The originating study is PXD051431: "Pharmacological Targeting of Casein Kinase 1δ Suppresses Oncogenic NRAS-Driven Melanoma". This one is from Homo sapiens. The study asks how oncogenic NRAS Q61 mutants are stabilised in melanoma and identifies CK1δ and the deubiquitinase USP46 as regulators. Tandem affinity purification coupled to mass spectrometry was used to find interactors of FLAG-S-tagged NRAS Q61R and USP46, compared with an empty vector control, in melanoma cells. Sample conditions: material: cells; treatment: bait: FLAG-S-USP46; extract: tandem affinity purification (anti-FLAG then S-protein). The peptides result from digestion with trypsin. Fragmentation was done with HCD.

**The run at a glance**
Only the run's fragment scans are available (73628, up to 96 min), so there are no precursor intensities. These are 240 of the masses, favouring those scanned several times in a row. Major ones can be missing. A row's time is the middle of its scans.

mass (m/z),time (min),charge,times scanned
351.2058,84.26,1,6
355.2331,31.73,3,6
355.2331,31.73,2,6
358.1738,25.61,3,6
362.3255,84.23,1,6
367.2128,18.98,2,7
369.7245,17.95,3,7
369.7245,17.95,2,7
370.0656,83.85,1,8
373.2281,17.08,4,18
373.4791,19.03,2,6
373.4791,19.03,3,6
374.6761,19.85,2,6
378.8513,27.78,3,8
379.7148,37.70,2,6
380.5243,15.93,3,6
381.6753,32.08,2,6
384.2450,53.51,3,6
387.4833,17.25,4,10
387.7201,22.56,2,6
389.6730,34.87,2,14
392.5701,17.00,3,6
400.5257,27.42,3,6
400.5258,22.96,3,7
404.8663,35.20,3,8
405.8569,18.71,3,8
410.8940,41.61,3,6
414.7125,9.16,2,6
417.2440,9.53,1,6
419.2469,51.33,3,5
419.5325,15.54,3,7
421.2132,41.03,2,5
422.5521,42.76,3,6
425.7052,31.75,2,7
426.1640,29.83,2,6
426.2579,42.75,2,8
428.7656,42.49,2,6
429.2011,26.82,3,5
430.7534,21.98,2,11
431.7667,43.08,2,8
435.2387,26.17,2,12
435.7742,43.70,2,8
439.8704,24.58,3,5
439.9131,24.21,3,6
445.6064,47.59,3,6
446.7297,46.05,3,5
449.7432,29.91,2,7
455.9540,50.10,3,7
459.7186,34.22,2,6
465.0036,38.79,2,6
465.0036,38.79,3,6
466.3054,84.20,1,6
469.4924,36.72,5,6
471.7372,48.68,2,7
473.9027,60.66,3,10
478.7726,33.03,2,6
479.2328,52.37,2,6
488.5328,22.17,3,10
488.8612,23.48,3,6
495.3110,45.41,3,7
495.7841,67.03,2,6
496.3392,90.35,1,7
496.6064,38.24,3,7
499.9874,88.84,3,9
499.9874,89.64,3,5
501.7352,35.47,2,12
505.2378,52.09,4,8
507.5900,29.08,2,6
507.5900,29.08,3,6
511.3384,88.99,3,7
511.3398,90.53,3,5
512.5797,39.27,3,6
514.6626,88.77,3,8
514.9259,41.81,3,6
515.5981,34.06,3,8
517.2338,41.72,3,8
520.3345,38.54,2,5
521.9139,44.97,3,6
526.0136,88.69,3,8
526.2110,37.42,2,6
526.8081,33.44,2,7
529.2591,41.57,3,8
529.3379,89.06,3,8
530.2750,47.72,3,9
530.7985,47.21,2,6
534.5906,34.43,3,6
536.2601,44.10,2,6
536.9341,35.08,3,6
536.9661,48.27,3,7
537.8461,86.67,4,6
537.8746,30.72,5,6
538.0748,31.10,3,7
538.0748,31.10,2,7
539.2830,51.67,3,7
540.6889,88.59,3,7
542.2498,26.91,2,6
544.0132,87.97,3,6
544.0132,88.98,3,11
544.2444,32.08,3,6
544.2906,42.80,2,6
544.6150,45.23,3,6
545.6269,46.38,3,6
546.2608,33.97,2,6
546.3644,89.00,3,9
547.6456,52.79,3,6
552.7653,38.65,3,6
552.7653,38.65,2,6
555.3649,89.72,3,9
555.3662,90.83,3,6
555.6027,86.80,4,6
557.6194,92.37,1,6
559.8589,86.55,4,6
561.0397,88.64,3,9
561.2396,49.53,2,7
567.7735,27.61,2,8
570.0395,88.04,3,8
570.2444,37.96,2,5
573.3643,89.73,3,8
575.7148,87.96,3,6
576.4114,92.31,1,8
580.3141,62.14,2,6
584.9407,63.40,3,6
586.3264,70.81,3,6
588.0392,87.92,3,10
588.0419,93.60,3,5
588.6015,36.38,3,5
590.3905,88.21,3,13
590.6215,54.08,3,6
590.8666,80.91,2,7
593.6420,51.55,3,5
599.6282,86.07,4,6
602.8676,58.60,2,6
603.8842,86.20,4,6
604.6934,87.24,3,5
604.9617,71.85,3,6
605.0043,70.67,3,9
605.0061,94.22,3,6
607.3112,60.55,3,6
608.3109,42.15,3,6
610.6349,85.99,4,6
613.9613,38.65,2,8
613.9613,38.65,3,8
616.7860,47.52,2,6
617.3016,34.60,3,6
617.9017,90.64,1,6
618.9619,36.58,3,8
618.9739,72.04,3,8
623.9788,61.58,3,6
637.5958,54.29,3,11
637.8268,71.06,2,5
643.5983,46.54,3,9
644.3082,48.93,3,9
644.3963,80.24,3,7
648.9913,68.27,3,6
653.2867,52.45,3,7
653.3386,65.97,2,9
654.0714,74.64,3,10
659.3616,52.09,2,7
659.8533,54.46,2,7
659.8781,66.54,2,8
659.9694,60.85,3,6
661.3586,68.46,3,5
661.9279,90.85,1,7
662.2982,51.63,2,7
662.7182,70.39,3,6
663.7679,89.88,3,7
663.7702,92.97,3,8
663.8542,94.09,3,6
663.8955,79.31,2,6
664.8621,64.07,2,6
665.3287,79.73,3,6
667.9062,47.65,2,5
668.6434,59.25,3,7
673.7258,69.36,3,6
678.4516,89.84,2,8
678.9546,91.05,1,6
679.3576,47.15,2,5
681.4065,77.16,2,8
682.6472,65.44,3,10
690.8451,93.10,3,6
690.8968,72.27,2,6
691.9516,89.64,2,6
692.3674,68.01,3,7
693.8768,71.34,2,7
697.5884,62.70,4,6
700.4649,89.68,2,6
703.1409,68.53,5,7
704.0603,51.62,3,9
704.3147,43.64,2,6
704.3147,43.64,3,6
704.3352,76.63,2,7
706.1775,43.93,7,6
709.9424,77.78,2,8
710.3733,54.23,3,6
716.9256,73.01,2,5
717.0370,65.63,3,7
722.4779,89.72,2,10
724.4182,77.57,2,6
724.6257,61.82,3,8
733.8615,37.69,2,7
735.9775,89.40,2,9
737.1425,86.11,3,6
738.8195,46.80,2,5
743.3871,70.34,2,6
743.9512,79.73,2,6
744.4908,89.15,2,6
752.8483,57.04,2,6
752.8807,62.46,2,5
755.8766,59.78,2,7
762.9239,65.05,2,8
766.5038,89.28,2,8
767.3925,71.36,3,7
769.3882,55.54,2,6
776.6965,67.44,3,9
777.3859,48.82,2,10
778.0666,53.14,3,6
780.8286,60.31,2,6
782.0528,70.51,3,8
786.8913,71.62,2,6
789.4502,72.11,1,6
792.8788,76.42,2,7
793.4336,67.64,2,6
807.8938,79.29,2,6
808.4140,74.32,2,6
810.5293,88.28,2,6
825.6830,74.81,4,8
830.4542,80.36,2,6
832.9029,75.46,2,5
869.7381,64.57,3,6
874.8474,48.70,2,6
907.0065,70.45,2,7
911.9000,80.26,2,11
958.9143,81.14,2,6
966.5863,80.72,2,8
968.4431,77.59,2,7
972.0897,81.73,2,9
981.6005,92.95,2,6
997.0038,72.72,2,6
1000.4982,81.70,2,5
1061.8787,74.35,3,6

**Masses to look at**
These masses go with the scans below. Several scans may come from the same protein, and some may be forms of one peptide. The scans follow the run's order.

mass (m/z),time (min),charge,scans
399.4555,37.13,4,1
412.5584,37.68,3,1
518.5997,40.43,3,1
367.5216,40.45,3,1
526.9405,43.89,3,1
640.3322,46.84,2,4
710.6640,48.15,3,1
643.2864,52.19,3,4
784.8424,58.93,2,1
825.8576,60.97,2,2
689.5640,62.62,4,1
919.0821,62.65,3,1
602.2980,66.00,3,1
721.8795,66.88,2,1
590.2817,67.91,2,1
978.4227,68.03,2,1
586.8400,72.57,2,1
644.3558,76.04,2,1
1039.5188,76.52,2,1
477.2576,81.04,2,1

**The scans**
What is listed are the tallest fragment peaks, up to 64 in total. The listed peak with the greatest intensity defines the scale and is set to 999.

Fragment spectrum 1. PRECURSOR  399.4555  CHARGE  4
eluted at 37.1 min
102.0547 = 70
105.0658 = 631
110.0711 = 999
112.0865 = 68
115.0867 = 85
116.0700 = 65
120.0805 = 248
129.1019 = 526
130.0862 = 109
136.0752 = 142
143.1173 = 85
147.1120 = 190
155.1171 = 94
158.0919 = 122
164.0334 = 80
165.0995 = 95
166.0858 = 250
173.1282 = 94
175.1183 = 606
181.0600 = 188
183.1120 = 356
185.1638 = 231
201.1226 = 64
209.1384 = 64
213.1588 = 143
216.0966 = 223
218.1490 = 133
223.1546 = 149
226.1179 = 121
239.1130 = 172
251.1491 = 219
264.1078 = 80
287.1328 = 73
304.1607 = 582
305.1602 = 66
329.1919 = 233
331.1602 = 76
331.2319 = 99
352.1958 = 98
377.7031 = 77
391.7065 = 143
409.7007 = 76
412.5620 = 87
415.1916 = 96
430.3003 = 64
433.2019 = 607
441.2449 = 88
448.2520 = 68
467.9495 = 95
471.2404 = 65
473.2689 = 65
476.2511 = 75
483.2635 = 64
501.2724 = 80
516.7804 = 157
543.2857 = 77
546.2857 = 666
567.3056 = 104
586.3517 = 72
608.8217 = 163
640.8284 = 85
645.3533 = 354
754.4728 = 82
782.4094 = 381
Peak labels: immonium H 110.0711, y4 546.2857, y3 433.2019, y1 175.1183, y2 304.1607, y6 782.4094, y5 645.3533, internal VI-CO 185.1638, b2 216.0966, internal HL 251.1491, internal TH 239.1130, y8²⁺ 516.7804, internal HL-CO 223.1546, internal VI 213.1588, y6²⁺ 391.7065, y1-NH3 158.0919, y9²⁺ 567.3056, internal THL 352.1958, y3-H2O 415.1916, y2-NH3 287.1328, immonium E 102.0547, y7²⁺ 448.2520, immonium R-NH3 112.0865, internal VIEE 471.2404
Ranking:
* SQVM(ox)THLHVIEER, 0.99
From: Amyloid beta precursor like protein 2 (APLP2, Q06481)

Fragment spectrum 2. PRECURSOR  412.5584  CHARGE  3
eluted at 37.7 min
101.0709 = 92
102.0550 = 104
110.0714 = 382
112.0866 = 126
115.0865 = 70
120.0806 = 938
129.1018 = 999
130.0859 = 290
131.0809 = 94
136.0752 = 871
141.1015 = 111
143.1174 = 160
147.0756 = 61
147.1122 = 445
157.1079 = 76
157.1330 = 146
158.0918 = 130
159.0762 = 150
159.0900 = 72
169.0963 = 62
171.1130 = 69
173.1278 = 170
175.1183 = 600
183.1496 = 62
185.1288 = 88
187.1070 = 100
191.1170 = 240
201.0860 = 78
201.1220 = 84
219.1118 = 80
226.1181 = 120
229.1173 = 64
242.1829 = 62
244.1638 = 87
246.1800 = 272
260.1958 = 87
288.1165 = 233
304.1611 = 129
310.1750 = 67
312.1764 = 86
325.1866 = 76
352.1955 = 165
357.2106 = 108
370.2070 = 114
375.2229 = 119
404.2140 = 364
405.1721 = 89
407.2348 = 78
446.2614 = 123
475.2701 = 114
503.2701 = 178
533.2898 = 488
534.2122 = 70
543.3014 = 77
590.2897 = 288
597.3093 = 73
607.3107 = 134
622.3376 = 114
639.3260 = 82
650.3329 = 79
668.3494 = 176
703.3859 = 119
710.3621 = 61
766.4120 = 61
Peak labels: y1-H2O 129.1018, immonium Y 136.0752, y5 533.2898, y1 147.1122, y1-NH3 130.0859, b6 590.2897, y2 246.1800, internal SAE 288.1165, b7²⁺ 352.1955, y4 446.2614, y3 375.2229, b4 370.2070, y3-H2O 357.2106, immonium E 102.0550, internal GPSY 405.1721, b2-NH3 169.0963
Ranking:
* KGPSYGLSAEVK, 0.99
From: Calponin-3 (CNN3, Q15417) (or a close relative)

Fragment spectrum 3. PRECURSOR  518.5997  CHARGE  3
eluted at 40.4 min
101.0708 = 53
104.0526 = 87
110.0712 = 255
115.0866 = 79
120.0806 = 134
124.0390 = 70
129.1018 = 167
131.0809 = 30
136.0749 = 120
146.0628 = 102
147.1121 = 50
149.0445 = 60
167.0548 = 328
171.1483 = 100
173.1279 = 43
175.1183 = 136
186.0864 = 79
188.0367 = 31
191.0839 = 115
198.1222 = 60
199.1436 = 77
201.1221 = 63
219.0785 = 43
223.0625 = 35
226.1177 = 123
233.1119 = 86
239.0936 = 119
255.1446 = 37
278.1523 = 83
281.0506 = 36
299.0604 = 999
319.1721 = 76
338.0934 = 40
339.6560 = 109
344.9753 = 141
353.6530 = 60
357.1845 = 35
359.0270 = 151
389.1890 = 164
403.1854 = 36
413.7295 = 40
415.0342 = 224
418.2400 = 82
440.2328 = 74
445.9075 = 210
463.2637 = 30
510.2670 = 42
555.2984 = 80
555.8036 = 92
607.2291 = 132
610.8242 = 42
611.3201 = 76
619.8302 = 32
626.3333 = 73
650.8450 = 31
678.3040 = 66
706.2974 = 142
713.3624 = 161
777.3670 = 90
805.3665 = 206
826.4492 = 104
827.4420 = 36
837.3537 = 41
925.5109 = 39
Peak labels: immonium H 110.0712, y13³⁺ 445.9075, y7 713.3624, y1 175.1183, a2 191.0839, y8 826.4492, y11²⁺ 555.8036, immonium M 104.0526, y5²⁺ 278.1523, y4 418.2400, y5 555.2984, y3 319.1721, y12-NH3²⁺ 611.3201, y6 626.3333, immonium Q 101.0708, b2 219.0785, internal PQGQV 510.2670, y12-H2O²⁺ 610.8242, y8²⁺ 413.7295, y9 925.5109, y7²⁺ 357.1845, y12²⁺ 619.8302, y9²⁺ 463.2637
Ranking:
* MSPQGQVLSAHVSGR, 0.99
From: AP-2 complex subunit mu (AP2M1, Q96CW1)

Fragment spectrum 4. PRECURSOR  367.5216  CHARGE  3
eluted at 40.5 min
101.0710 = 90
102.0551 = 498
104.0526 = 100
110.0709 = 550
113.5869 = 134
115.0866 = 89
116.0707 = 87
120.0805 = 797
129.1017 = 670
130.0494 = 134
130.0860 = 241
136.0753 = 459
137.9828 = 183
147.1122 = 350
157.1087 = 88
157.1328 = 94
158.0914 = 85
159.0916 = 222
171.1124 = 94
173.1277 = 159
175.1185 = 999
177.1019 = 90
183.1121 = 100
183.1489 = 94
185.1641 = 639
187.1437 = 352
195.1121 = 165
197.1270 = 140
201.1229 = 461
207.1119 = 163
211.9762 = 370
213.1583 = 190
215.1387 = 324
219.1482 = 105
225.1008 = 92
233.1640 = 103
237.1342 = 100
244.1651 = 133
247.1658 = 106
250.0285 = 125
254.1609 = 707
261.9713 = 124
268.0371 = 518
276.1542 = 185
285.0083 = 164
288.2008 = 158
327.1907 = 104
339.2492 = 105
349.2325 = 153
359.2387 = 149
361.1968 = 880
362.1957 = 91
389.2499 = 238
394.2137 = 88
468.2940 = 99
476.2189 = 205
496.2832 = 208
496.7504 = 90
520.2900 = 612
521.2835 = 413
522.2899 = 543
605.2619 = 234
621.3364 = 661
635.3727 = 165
Peak labels: y1 175.1185, y2 361.1968, b2 254.1609, immonium E 102.0551, y4 605.2619, immonium W 159.0916, b4 496.2832, y3 476.2189, b3-H2O 349.2325, a3 339.2492, b2-NH3 237.1342, y1-H2O 157.1087, y1-NH3 158.0914
Ranking:
* RPLEEDWR, 0.98
From: RNA-binding protein 12B (RBM12B, Q8IXT5)

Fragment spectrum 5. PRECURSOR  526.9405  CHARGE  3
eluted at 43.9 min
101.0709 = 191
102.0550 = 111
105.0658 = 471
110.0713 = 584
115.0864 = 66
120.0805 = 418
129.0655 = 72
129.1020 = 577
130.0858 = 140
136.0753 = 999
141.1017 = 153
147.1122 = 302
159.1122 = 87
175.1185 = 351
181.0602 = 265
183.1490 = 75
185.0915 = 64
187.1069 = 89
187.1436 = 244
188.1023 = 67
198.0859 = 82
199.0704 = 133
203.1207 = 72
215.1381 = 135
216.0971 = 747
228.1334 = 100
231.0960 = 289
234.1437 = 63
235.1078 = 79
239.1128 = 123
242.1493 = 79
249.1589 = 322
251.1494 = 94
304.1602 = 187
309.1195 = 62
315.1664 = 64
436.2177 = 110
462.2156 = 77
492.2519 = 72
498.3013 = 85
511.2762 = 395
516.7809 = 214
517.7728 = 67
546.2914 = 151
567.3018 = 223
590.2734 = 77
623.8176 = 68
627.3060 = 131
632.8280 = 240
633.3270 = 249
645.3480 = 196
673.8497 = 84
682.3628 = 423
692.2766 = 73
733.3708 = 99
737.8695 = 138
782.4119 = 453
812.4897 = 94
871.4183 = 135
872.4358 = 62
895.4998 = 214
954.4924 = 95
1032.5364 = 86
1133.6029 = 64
Against scan 1, this peptide measures about 15.99 Da lighter. The peaks in common include scan 1's b2, y1, y2, y4, y5, y6, y8²⁺ and y9²⁺.
Peak labels: b2 216.0971, immonium H 110.0713, y6 782.4119, y11²⁺ 682.3628, y1 175.1185, y10²⁺ M+1 633.3270, y10²⁺ 632.8280, y9²⁺ 567.3018, y7 895.4998, y8²⁺ 516.7809, y5 645.3480, immonium Q 101.0709, y2 304.1602, y4 546.2914, y12-NH3²⁺ 737.8695, b2-NH3 199.0704, immonium E 102.0550, y11-NH3²⁺ 673.8497, b2-H2O 198.0859, y10-H2O²⁺ 623.8176, a2 188.1023, b3 315.1664, y9 1133.6029
Ranking:
* SQVMTHLHVIEER, 0.99
From: Amyloid beta precursor like protein 2 (APLP2, Q06481)

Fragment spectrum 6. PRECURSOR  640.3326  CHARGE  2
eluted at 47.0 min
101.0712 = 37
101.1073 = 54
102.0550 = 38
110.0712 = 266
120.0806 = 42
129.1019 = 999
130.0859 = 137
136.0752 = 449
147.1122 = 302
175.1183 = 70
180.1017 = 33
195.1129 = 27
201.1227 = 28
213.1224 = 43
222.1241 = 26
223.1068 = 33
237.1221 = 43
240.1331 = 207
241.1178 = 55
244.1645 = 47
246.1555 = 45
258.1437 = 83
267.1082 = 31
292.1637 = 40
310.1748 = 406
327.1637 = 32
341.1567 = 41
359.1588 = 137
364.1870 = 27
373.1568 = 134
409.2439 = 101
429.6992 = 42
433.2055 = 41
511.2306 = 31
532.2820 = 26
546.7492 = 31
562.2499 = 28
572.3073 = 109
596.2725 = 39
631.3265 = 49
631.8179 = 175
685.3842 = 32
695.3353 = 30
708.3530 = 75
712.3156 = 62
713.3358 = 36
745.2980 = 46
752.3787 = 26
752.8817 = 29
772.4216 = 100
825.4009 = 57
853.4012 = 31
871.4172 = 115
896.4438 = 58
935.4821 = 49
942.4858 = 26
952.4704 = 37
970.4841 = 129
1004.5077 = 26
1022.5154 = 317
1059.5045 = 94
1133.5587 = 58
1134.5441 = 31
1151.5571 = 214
Peak labels: y1-H2O 129.1019, immonium Y 136.0752, y2 310.1748, y8 1022.5154, y1 147.1122, y9 1151.5571, b2-H2O 240.1331, p-NH3²⁺ 631.8179, y1-NH3 130.0859, b8 970.4841, b7 871.4172, y4 572.3073, y3 409.2439, y6 772.4216, b2 258.1437, b6 708.3530, b2-NH3 241.1178, a1 101.1073, p-H2O²⁺ 631.3265, y7 935.4821, y2-H2O 292.1637, immonium E 102.0550, b8-H2O 952.4704, b3-H2O 327.1637, y5 685.3842, b7-H2O 853.4012, internal SI 201.1227, internal YSI 364.1870, y8-H2O 1004.5077, a8 942.4858
Ranking:
* KESYSIYVYK, 0.99
From: Histone H2B type 1-J (H2BC11, P06899) (or a close relative)

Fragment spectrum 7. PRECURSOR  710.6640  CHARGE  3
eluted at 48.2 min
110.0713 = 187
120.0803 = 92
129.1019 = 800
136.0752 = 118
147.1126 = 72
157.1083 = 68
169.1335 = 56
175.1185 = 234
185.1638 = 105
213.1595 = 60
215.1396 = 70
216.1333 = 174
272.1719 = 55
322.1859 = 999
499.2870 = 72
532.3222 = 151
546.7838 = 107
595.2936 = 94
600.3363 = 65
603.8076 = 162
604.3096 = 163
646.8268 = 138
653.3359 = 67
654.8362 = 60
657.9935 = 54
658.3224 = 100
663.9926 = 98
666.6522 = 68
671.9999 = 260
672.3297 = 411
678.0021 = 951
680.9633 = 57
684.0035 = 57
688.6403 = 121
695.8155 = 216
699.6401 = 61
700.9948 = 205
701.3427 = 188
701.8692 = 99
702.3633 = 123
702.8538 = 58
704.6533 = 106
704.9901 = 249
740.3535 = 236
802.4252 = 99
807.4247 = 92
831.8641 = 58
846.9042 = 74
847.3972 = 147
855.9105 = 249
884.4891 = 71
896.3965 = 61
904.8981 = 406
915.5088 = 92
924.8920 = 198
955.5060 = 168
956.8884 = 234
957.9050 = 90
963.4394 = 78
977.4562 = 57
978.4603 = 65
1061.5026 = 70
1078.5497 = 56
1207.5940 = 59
Peak labels: y2 322.1859, p-H3PO4³⁺ 678.0021, b14²⁺ 904.8981, p-NH3³⁺ 704.9901, b14-H3PO4²⁺ 855.9105, b6 740.3535, y1 175.1185, y10²⁺ 695.8155, y10-H3PO4²⁺ 646.8268, p-H2O³⁺ 704.6533, immonium F 120.0803, y1-H2O 157.1083
Ranking:
* RPLEEDFRRS(ph)PTEDFR, 0.45
* RPLEEDFRRSPT(ph)EDFR, 0.40
From: RNA-binding protein 12B (RBM12B, Q8IXT5)

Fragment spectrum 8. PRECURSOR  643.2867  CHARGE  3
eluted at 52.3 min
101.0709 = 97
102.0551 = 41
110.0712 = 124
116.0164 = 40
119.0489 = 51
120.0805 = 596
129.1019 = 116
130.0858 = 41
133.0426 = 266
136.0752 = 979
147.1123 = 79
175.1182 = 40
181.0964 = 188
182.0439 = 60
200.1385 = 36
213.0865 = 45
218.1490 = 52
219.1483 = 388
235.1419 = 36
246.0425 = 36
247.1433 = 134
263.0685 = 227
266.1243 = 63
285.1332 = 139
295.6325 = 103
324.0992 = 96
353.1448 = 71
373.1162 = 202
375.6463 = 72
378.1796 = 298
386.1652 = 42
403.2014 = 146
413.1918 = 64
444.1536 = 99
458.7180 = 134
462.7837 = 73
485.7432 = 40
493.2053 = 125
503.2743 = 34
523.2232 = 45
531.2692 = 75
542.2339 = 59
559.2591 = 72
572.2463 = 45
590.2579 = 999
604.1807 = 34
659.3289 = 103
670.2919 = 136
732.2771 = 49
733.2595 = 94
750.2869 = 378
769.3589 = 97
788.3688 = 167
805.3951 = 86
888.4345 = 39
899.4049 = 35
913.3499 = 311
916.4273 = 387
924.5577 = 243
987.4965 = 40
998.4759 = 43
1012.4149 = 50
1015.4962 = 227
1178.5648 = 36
Peak labels: y5 590.2579, immonium Y 136.0752, immonium F 120.0805, a2 219.1483, b7 916.4273, y6 750.2869, y7 913.3499, y3 378.1796, immonium C(cam) 133.0426, b8 1015.4962, internal C(cam)PD 373.1162, b6 788.3688, internal FH 285.1332, b7²⁺ 458.7180, b2 247.1433, y4 493.2053, immonium H 110.0712, y1-H2O 129.1019, y5²⁺ 295.6325, b5 659.3289, internal PDC(cam)A 444.1536, immonium Q 101.0709, internal YC(cam) 324.0992, y6-NH3 733.2595, y1 147.1123, b4 531.2692, y6²⁺ 375.6463, internal FHQ 413.1918, internal HQ 266.1243, internal FHQE 542.2339, y2 218.1490, y8 1012.4149, y6-H2O 732.2771, y5-H2O 572.2463, internal HQEQ 523.2232, internal PD 213.0865, b8-NH3 998.4759, internal QEQ 386.1652, y1-NH3 130.0858, immonium E 102.0551, a8 987.4965, a7 888.4345, b9 1178.5648, y2-H2O 200.1385, b7-NH3 899.4049, a4 503.2743
Ranking:
* FVFHQEQVYC(cam)PDC(cam)AK, 0.99
From: Isoform 1 of Four and a half LIM domains protein 1 (FHL1, Q13642-1) (or a close relative)

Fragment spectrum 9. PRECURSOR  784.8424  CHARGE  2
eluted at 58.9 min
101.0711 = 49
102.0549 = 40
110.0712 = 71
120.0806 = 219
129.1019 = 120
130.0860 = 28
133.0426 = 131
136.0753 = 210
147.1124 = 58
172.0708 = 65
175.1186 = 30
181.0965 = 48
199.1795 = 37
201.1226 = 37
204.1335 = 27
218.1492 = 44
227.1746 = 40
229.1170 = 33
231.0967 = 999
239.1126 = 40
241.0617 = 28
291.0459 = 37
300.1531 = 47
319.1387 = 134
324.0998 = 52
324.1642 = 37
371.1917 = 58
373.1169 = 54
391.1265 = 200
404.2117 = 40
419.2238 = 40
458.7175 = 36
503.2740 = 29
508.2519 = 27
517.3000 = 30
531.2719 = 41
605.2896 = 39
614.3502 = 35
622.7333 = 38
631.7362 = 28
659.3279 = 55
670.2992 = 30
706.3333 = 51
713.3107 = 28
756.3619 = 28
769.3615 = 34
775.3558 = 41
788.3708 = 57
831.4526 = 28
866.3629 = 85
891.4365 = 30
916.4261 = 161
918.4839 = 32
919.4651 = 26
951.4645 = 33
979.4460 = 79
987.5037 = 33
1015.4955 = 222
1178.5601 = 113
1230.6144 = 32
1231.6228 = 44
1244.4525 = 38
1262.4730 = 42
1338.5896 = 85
Against scan 8, the neutral mass is about 359.17 Da lighter. The peaks in common include scan 8's b4, b5, b6, b7, b7²⁺, b8 and b9. Shifted by that mass: scan 8's y5 to 231.0967 (y2 here), y6 to 391.1265 (y3 here).
Peak labels: y2 231.0967, b8 1015.4955, immonium F 120.0806, immonium Y 136.0753, y3 391.1265, b7 916.4261, immonium C(cam) 133.0426, b9 1178.5601, b10 1338.5896, immonium H 110.0712, b6 788.3708, b5 659.3279, y3-H2O 373.1169, internal YC(cam) 324.0998, immonium Q 101.0711, b4 531.2719, immonium E 102.0549, b7²⁺ 458.7175, a8 987.5037, a4 503.2740, b8²⁺ 508.2519
Ranking:
* FVFHQEQVYC(cam)PD, 0.99
From: Isoform 1 of Four and a half LIM domains protein 1 (FHL1, Q13642-1) (or a close relative)

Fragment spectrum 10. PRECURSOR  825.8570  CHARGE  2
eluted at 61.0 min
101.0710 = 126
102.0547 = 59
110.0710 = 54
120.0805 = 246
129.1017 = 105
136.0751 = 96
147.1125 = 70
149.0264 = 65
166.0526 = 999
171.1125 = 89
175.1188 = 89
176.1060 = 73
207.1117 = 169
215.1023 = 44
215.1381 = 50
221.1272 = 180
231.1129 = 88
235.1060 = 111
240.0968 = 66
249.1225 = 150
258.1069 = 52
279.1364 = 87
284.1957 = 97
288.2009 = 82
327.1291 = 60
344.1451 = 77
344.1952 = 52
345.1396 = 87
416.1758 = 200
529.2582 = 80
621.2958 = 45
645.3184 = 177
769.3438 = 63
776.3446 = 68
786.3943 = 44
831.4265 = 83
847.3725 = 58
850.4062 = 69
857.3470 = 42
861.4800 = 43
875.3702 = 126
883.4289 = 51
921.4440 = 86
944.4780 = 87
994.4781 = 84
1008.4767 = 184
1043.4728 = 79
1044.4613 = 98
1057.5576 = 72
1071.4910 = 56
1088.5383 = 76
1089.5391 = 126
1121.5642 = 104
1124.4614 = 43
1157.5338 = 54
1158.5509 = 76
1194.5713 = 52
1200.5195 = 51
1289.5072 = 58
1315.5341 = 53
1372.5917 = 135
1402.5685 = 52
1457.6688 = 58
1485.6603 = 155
Peak labels: y1 166.0526, immonium F 120.0805, a2 221.1272, b13 1485.6603, b2 249.1225, b12 1372.5917, b7 875.3702, b2-H2O 231.1129, y2 279.1364, internal VED 344.1451, y7 776.3446, immonium E 102.0547, a7 847.3725, y11 1289.5072, a13 1457.6688, b9 1071.4910, immonium H 110.0710, b3-H2O 344.1952, b10 1200.5195, y2-CH4SO 215.1381
Ranking:
* FTLDC(cam)THPVEDGIM(ox), 0.99
From: Large ribosomal subunit protein eL22 (RPL22, P35268)

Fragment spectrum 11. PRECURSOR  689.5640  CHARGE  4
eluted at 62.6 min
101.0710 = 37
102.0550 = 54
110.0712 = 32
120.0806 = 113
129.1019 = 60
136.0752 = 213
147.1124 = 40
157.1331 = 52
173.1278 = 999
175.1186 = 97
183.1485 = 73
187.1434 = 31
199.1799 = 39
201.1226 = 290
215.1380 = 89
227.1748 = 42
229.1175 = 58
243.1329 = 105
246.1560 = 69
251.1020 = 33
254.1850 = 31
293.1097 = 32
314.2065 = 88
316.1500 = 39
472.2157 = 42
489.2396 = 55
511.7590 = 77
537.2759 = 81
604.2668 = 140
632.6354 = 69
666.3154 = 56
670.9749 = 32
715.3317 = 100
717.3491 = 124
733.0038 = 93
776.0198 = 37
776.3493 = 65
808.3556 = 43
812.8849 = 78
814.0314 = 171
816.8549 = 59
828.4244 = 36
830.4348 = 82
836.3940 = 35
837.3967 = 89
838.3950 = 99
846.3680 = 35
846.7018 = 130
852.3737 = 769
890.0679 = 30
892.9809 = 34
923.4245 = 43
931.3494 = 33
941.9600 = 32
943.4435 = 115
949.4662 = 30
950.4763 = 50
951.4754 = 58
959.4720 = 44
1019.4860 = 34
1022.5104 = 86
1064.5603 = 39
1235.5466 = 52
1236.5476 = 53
Peak labels: a2 173.1278, y20³⁺ 852.3737, b2 201.1226, immonium Y 136.0752, y19³⁺ 814.0314, immonium F 120.0806, y1 175.1186, y17³⁺ 733.0038, y4 537.2759, y13²⁺ 812.8849, y15³⁺ 632.6354, y18³⁺ M+1 776.3493, internal LD 229.1175, y5 666.3154, immonium E 102.0550, y7 923.4245, b3 316.1500, y18³⁺ 776.0198, immonium Q 101.0710, y16³⁺ 670.9749, y21³⁺ 890.0679
Ranking:
* SLDNEWDRDYGRPLDEQESQFR, 0.99
From: YLP motif-containing protein 1 (YLPM1, P49750)

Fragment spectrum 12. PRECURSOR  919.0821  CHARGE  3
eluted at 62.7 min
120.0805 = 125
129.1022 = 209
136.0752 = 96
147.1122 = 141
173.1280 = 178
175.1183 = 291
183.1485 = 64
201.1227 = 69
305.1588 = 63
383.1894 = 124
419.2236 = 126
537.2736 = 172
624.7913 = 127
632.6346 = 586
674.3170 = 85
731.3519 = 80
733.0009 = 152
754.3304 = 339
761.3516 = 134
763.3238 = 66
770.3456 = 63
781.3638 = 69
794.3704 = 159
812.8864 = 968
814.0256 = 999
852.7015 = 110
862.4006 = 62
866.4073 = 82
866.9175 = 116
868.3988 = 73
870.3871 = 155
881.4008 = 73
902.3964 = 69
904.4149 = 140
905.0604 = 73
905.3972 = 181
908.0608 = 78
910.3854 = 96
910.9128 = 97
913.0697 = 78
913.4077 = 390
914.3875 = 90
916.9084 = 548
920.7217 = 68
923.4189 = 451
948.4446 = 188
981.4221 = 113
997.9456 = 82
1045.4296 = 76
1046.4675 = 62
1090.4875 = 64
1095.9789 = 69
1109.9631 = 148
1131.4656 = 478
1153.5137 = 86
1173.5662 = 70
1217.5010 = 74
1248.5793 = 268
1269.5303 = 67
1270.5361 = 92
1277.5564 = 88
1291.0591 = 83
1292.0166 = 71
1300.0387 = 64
The same neutral mass as scan 11, in a different charge state and at about the same time. The peaks in common include scan 11's b2, y1, y4, y7, y13²⁺ and y19³⁺.
Peak labels: y19³⁺ 814.0256, y13²⁺ 812.8864, b15²⁺ 916.9084, b9 1131.4656, y7 923.4189, p-NH3³⁺ 913.4077, b12²⁺ 754.3304, y1 175.1183, y10 1248.5793, y15²⁺ 948.4446, y7-H2O 905.3972, a2 173.1280, y4 537.2736, y6 794.3704, y14²⁺ 870.3871, y10²⁺ 624.7913, immonium F 120.0805, b16²⁺ 981.4221, immonium Y 136.0752, b19²⁺ 1153.5137, b21²⁺ 1291.0591, y12²⁺ 731.3519, p-H2O³⁺ 913.0697, b2 201.1227, y20-NH3²⁺ 1269.5303, y17-NH3²⁺ 1090.4875, y2-NH3 305.1588
Ranking:
* SLDNEWDRDYGRPLDEQESQFR, 0.99
From: YLP motif-containing protein 1 (YLPM1, P49750)

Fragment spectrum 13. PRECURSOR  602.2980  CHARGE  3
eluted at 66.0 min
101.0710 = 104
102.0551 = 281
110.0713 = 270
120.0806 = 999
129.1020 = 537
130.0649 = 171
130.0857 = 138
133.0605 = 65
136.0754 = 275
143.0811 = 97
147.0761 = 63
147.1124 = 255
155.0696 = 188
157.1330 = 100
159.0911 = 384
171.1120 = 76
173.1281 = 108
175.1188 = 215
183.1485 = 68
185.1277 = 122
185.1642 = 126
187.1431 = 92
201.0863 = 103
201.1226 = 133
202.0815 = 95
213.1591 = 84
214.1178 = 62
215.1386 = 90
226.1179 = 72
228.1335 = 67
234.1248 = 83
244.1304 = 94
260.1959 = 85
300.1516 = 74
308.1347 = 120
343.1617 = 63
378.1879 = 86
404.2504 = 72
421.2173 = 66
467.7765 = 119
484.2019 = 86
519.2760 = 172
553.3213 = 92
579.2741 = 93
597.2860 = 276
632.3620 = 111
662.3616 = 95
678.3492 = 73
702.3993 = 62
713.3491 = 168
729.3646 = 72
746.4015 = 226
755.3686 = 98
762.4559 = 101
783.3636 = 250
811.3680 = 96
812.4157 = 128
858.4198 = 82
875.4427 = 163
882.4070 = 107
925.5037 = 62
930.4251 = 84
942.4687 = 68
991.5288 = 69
Peak labels: y1 147.1124, y13²⁺ 783.3636, y6 746.4015, y7 875.4427, y1-NH3 130.0857, y5 632.3620, y2 260.1959, y7-NH3 858.4198
Ranking:
* (pyro)-QKIDLDSM(ox)ENSERIK, 0.90
From: Centromere protein H (CENPH, Q9H3R5)

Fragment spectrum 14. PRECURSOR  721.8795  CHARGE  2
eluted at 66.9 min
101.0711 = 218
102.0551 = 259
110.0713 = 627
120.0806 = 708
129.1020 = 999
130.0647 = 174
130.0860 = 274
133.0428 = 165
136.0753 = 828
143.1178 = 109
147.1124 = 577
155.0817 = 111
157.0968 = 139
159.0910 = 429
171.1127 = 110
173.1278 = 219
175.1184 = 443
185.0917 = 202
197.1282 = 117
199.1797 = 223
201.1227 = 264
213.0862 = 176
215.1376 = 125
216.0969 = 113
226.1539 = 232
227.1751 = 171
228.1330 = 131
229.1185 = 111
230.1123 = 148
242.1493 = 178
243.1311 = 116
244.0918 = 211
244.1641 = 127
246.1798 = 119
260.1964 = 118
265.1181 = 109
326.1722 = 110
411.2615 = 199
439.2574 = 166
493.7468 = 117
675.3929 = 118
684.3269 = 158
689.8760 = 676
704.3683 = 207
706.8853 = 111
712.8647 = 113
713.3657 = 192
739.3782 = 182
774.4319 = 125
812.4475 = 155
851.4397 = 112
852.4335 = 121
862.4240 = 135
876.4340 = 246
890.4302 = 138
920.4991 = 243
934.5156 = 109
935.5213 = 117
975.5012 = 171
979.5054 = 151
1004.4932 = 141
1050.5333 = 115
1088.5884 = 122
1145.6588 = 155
Peak labels: y1-H2O 129.1020, immonium F 120.0806, p-CH4SO²⁺ 689.8760, immonium H 110.0713, y1 147.1124, y1-NH3 130.0860, y7 876.4340, immonium Q 101.0711, b6 704.3683, a2 185.0917, a4 411.2615, p-NH3²⁺ 713.3657, y6 739.3782, b2 213.0862, b4 439.2574, b8 979.5054, y8 1004.4932, y2 246.1798, b9 1050.5333, p-H2O²⁺ 712.8647, b7 851.4397, b3 326.1722
Ranking:
* (pyro)-QTLIQHFQAM(ox)VK, 0.99
From: Amyloid beta precursor like protein 2 (APLP2, Q06481)

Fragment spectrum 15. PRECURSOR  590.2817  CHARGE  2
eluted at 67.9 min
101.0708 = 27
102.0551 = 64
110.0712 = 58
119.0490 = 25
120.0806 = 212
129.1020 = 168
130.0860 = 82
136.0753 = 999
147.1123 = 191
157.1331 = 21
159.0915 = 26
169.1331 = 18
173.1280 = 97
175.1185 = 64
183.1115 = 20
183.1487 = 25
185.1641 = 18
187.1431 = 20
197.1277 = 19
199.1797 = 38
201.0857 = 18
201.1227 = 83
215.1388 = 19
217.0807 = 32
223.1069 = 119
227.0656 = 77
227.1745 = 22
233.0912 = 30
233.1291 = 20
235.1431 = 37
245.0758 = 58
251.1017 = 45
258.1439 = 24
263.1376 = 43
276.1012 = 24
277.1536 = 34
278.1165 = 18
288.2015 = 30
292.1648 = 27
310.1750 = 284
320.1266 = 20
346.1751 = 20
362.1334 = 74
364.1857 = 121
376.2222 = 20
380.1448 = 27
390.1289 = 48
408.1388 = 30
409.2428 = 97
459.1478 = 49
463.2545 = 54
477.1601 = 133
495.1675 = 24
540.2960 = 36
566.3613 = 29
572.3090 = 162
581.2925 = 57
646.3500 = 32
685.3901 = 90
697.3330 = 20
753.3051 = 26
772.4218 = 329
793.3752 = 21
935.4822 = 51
Against scan 6, the neutral mass is about 100.10 Da lighter. The peaks in common include scan 6's y1, y2, y3, y4, y5, y6 and y7.
Peak labels: immonium Y 136.0753, y6 772.4218, y2 310.1750, y1 147.1123, y1-H2O 129.1020, y4 572.3090, b4-H2O 477.1601, internal YSI 364.1857, internal SY-CO 223.1069, internal SI-CO 173.1280, y3 409.2428, y5 685.3901, internal SI 201.1227, y1-NH3 130.0860, b2-H2O 227.0656, immonium E 102.0551, b2 245.0758, internal SIYV 463.2545, y7 935.4822, b3-H2O 390.1289, internal SY 251.1017, internal YV 263.1376, internal YV-CO 235.1431, internal IY 277.1536, a2 217.0807, b3 408.1388, internal SY-H2O 233.0912, y2-H2O 292.1648, a3 380.1448, b6-H2O 753.3051, b4 495.1675, internal YSI-H2O 346.1751, internal SI-H2O 183.1115, internal IYV 376.2222
Ranking:
* (fo)-ESYSIYVYK, 0.85
* ES(fo)YSIYVYK, 0.05
From: Histone H2B type 1-J (H2BC11, P06899) (or a close relative)

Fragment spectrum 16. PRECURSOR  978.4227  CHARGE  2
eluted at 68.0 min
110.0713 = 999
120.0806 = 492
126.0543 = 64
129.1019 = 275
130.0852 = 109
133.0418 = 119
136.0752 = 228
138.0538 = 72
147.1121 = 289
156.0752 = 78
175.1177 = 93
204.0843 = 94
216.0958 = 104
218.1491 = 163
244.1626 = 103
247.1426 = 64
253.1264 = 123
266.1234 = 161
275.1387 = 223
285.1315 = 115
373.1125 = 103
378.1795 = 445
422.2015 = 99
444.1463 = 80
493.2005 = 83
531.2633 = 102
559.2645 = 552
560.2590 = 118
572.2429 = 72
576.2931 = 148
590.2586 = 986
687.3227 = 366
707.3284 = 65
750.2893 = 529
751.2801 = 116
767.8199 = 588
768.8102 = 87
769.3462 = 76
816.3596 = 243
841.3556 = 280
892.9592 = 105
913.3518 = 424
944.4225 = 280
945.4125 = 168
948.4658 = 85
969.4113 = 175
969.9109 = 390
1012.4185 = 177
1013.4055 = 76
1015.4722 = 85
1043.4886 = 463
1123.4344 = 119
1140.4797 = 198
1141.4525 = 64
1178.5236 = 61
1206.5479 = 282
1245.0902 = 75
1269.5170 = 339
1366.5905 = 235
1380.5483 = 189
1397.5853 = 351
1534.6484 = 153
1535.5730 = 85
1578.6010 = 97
Against scan 8, this peptide measures about 27.99 Da heavier. The peaks in common include scan 8's y1, y2, y3, y4, y5, y6, y7 and y8. Shifted by that mass: scan 8's b2 to 275.1387, b4 to 559.2645, b5 to 687.3227, b6 to 816.3596, b7 to 944.4225.
Peak labels: immonium H 110.0713, y5 590.2586, y12²⁺ 767.8199, b4 559.2645, y6 750.2893, immonium F 120.0806, b8 1043.4886, y3 378.1795, y7 913.3518, p-NH3²⁺ 969.9109, b5 687.3227, y11 1397.5853, y10 1269.5170, y1 147.1121, b9 1206.5479, y13²⁺ 841.3556, b7 944.4225, y1-H2O 129.1019, b6 816.3596, b10 1366.5905, immonium Y 136.0752, b2 275.1387, y9 1140.4797, y11-NH3 1380.5483, y8 1012.4185, p-H2O²⁺ 969.4113, y2 218.1491, internal HQ 266.1234, y12 1534.6484, immonium C(cam) 133.0418, internal FH 285.1315, y1-NH3 130.0852, b3 422.2015, y4 493.2005, y5-H2O 572.2429, a2 247.1426
Ranking:
* (fo)-FVFHQEQVYC(cam)PDC(cam)AK, 0.80
From: Isoform 1 of Four and a half LIM domains protein 1 (FHL1, Q13642-1) (or a close relative), if the peptide is right

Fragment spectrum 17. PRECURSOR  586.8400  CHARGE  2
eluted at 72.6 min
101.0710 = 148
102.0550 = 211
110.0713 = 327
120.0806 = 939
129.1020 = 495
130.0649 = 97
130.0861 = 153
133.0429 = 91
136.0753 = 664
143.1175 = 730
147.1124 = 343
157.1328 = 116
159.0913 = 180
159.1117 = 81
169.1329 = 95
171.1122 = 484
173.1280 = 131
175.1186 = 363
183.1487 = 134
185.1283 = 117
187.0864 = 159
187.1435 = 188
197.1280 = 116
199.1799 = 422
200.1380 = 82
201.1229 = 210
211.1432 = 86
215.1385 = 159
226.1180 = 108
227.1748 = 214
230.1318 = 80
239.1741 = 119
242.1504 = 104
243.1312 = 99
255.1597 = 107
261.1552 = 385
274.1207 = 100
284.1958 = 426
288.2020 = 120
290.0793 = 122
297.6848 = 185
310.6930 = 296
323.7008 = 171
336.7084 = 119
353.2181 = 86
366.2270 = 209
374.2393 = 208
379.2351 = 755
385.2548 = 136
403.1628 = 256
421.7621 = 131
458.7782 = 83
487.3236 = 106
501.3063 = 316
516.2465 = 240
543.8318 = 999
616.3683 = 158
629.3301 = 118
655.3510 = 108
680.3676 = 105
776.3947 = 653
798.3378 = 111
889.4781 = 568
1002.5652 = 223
Peak labels: a2 143.1175, y6 776.3947, y7 889.4781, y1-H2O 129.1020, b2 171.1122, b3 284.1958, y2 261.1552, y1 147.1124, internal LC(cam)E 403.1628, internal ILC(cam)E 516.2465, y8 1002.5652, immonium E 102.0550, y3 374.2393, y5 616.3683, y1-NH3 130.0861, y4 487.3236, immonium C(cam) 133.0429
Ranking:
* GIILC(cam)ELINK, 0.99
From: Calponin-3 (CNN3, Q15417)

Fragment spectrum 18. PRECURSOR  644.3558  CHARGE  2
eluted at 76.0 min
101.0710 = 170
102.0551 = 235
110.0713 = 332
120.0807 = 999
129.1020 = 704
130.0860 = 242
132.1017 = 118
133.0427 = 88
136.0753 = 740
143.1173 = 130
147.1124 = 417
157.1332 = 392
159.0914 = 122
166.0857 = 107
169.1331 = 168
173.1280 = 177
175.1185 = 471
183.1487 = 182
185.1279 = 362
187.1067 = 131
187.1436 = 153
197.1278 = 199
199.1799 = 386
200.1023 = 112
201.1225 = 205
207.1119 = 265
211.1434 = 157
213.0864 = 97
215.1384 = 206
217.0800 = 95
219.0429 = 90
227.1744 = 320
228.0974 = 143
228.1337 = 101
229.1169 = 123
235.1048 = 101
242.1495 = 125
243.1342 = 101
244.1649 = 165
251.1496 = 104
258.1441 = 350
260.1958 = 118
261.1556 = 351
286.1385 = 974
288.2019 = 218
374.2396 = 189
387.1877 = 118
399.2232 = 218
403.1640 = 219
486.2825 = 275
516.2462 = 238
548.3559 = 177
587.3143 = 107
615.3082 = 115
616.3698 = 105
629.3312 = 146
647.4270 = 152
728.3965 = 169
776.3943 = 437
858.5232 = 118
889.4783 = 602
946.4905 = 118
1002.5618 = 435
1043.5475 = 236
Relative to scan 17, this peptide measures about 115.03 Da heavier. Shared peaks include that scan's y1, y2, y3, y5, y6, y7 and y8. Moved by the same mass: scan 17's b2 to 286.1385 (b3 here), b3 to 399.2232 (b4 here).
Peak labels: b3 286.1385, y1-H2O 129.1020, y7 889.4783, y6 776.3943, y8 1002.5618, y1 147.1124, y2 261.1556, a3 258.1441, y1-NH3 130.0860, internal ILC(cam)E 516.2462, immonium E 102.0551, internal LC(cam)E 403.1640, b4 399.2232, y3 374.2396, y5 616.3698, immonium C(cam) 133.0427
Ranking:
* DGIILC(cam)ELINK, 0.99
From: Calponin-3 (CNN3, Q15417)

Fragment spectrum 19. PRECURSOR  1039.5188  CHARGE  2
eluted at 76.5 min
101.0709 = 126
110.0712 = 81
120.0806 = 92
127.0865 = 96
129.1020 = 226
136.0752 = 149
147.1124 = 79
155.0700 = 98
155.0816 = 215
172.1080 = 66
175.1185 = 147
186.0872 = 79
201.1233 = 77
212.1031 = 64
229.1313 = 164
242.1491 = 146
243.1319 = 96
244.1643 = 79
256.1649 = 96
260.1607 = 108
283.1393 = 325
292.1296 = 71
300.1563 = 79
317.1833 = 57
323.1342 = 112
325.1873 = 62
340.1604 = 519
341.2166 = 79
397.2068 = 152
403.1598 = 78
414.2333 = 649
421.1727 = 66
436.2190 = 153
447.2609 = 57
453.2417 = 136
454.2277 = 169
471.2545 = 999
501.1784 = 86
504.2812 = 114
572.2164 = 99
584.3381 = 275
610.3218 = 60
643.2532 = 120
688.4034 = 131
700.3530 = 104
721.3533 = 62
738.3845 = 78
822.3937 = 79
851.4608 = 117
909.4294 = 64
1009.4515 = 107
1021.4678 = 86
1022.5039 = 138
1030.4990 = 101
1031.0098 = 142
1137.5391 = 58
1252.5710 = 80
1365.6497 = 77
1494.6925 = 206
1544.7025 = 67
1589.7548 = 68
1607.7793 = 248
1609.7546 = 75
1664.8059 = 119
Peak labels: y5 471.2545, y4 414.2333, internal GPGQ 340.1604, internal PGQ 283.1393, y6 584.3381, b14 1607.7793, internal GP 155.0816, b13 1494.6925, y5-NH3 454.2277, y4-NH3 397.2068, immonium Y 136.0752, y2-H2O 242.1491, p-NH3²⁺ 1031.0098, b9 1022.5039, immonium Q 101.0709, b15 1664.8059, y2 260.1607, p-H2O²⁺ 1030.4990, y2-NH3 243.1319, internal GP-CO 127.0865, b11 1252.5710, y3-NH3 300.1563, b7 822.3937, internal GQ 186.0872, b12 1365.6497, internal IS 201.1233, b14-H2O 1589.7548, internal GPG 212.1031, b8 909.4294, internal IGPG 325.1873, b10 1137.5391, y3 317.1833
Ranking:
* KISENSYSLDDLEIGPGQL, 0.99
From: LIM domain and actin-binding protein 1 (LIMA1, Q9UHB6)

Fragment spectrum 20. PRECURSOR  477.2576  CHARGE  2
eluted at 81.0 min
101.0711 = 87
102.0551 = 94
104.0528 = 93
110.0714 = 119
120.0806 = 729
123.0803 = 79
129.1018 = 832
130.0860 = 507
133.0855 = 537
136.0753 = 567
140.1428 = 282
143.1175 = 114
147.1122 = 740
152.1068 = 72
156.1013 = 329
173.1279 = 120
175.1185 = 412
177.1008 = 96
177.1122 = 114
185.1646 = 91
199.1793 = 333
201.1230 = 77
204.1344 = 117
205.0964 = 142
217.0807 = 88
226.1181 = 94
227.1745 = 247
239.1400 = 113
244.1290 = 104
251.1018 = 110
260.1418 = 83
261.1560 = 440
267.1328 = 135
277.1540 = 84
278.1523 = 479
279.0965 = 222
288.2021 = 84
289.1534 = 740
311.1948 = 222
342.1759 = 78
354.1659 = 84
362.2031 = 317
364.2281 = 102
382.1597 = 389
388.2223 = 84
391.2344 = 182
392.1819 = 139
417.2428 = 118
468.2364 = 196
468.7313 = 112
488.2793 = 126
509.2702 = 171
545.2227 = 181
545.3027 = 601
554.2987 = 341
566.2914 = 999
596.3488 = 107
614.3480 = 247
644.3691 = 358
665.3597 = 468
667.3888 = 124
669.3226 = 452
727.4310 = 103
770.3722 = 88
Peak labels: y5 566.2914, y1-H2O 129.1018, b2 289.1534, y1 147.1122, immonium F 120.0806, y1-NH3 130.0860, y6 665.3597, y2 261.1560, y3 362.2031, y4 509.2702, y2-NH3 244.1290, b3 388.2223
Ranking:
* (fo)-FLVGFTNK, 0.80
From: Translocon-associated protein subunit alpha (SSR1, P43307), if the peptide is right

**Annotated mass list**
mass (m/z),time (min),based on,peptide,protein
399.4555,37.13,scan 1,SQVM(ox)THLHVIEER,APLP2
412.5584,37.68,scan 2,KGPSYGLSAEVK,CNN3 (or a close relative)
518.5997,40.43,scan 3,MSPQGQVLSAHVSGR,AP2M1
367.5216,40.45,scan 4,RPLEEDWR,RBM12B
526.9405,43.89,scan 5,SQVMTHLHVIEER,APLP2
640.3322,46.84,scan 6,KESYSIYVYK,H2BC11 (or a close relative)
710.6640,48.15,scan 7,RPLEEDFRRS(ph)PTEDFR (site uncertain),RBM12B
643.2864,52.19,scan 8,FVFHQEQVYC(cam)PDC(cam)AK,FHL1 (or a close relative)
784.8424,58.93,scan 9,FVFHQEQVYC(cam)PD,FHL1 (or a close relative)
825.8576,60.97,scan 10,FTLDC(cam)THPVEDGIM(ox),RPL22
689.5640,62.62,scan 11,SLDNEWDRDYGRPLDEQESQFR,YLPM1
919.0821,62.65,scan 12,SLDNEWDRDYGRPLDEQESQFR,YLPM1
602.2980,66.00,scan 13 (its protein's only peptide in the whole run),(pyro)-QKIDLDSM(ox)ENSERIK,CENPH (rests on one peptide)
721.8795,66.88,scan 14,(pyro)-QTLIQHFQAM(ox)VK,APLP2
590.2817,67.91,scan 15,(fo)-ESYSIYVYK (site uncertain),H2BC11 (or a close relative)
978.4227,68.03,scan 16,(fo)-FVFHQEQVYC(cam)PDC(cam)AK (uncertain),"FHL1 (or a close relative), if the peptide is right"
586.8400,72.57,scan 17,GIILC(cam)ELINK,CNN3
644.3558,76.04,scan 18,DGIILC(cam)ELINK,CNN3
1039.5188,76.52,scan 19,KISENSYSLDDLEIGPGQL,LIMA1
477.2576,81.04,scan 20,(fo)-FLVGFTNK (uncertain),"SSR1, if the peptide is right"

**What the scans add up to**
- Scans 1, 5 and 14: 2 peptides of Amyloid beta precursor like protein 2 (APLP2, Q06481). These scans cover residues 428-439 and 527-539 of its 763 residues.
- Scans 2, 17 and 18: 3 peptides of Calponin-3 (CNN3, Q15417). These scans cover residues 6-17 and 54-64 of its 329 residues. 1 of the peptides could also come from a close relative.
- Scans 4 and 7: 2 peptides of RNA-binding protein 12B (RBM12B, Q8IXT5). These scans cover residues 621-644 of its 1001 residues.
- Scans 6 and 15: 2 peptides of Histone H2B type 1-J (H2BC11, P06899). These scans cover residues 35-44 of its 126 residues. Each could also come from a close relative.
- Scans 8 and 9: 2 peptides of Isoform 1 of Four and a half LIM domains protein 1 (FHL1, Q13642-1). These scans cover residues 264-278 of its 280 residues. Each could also come from a close relative. Scan 16 may belong here too.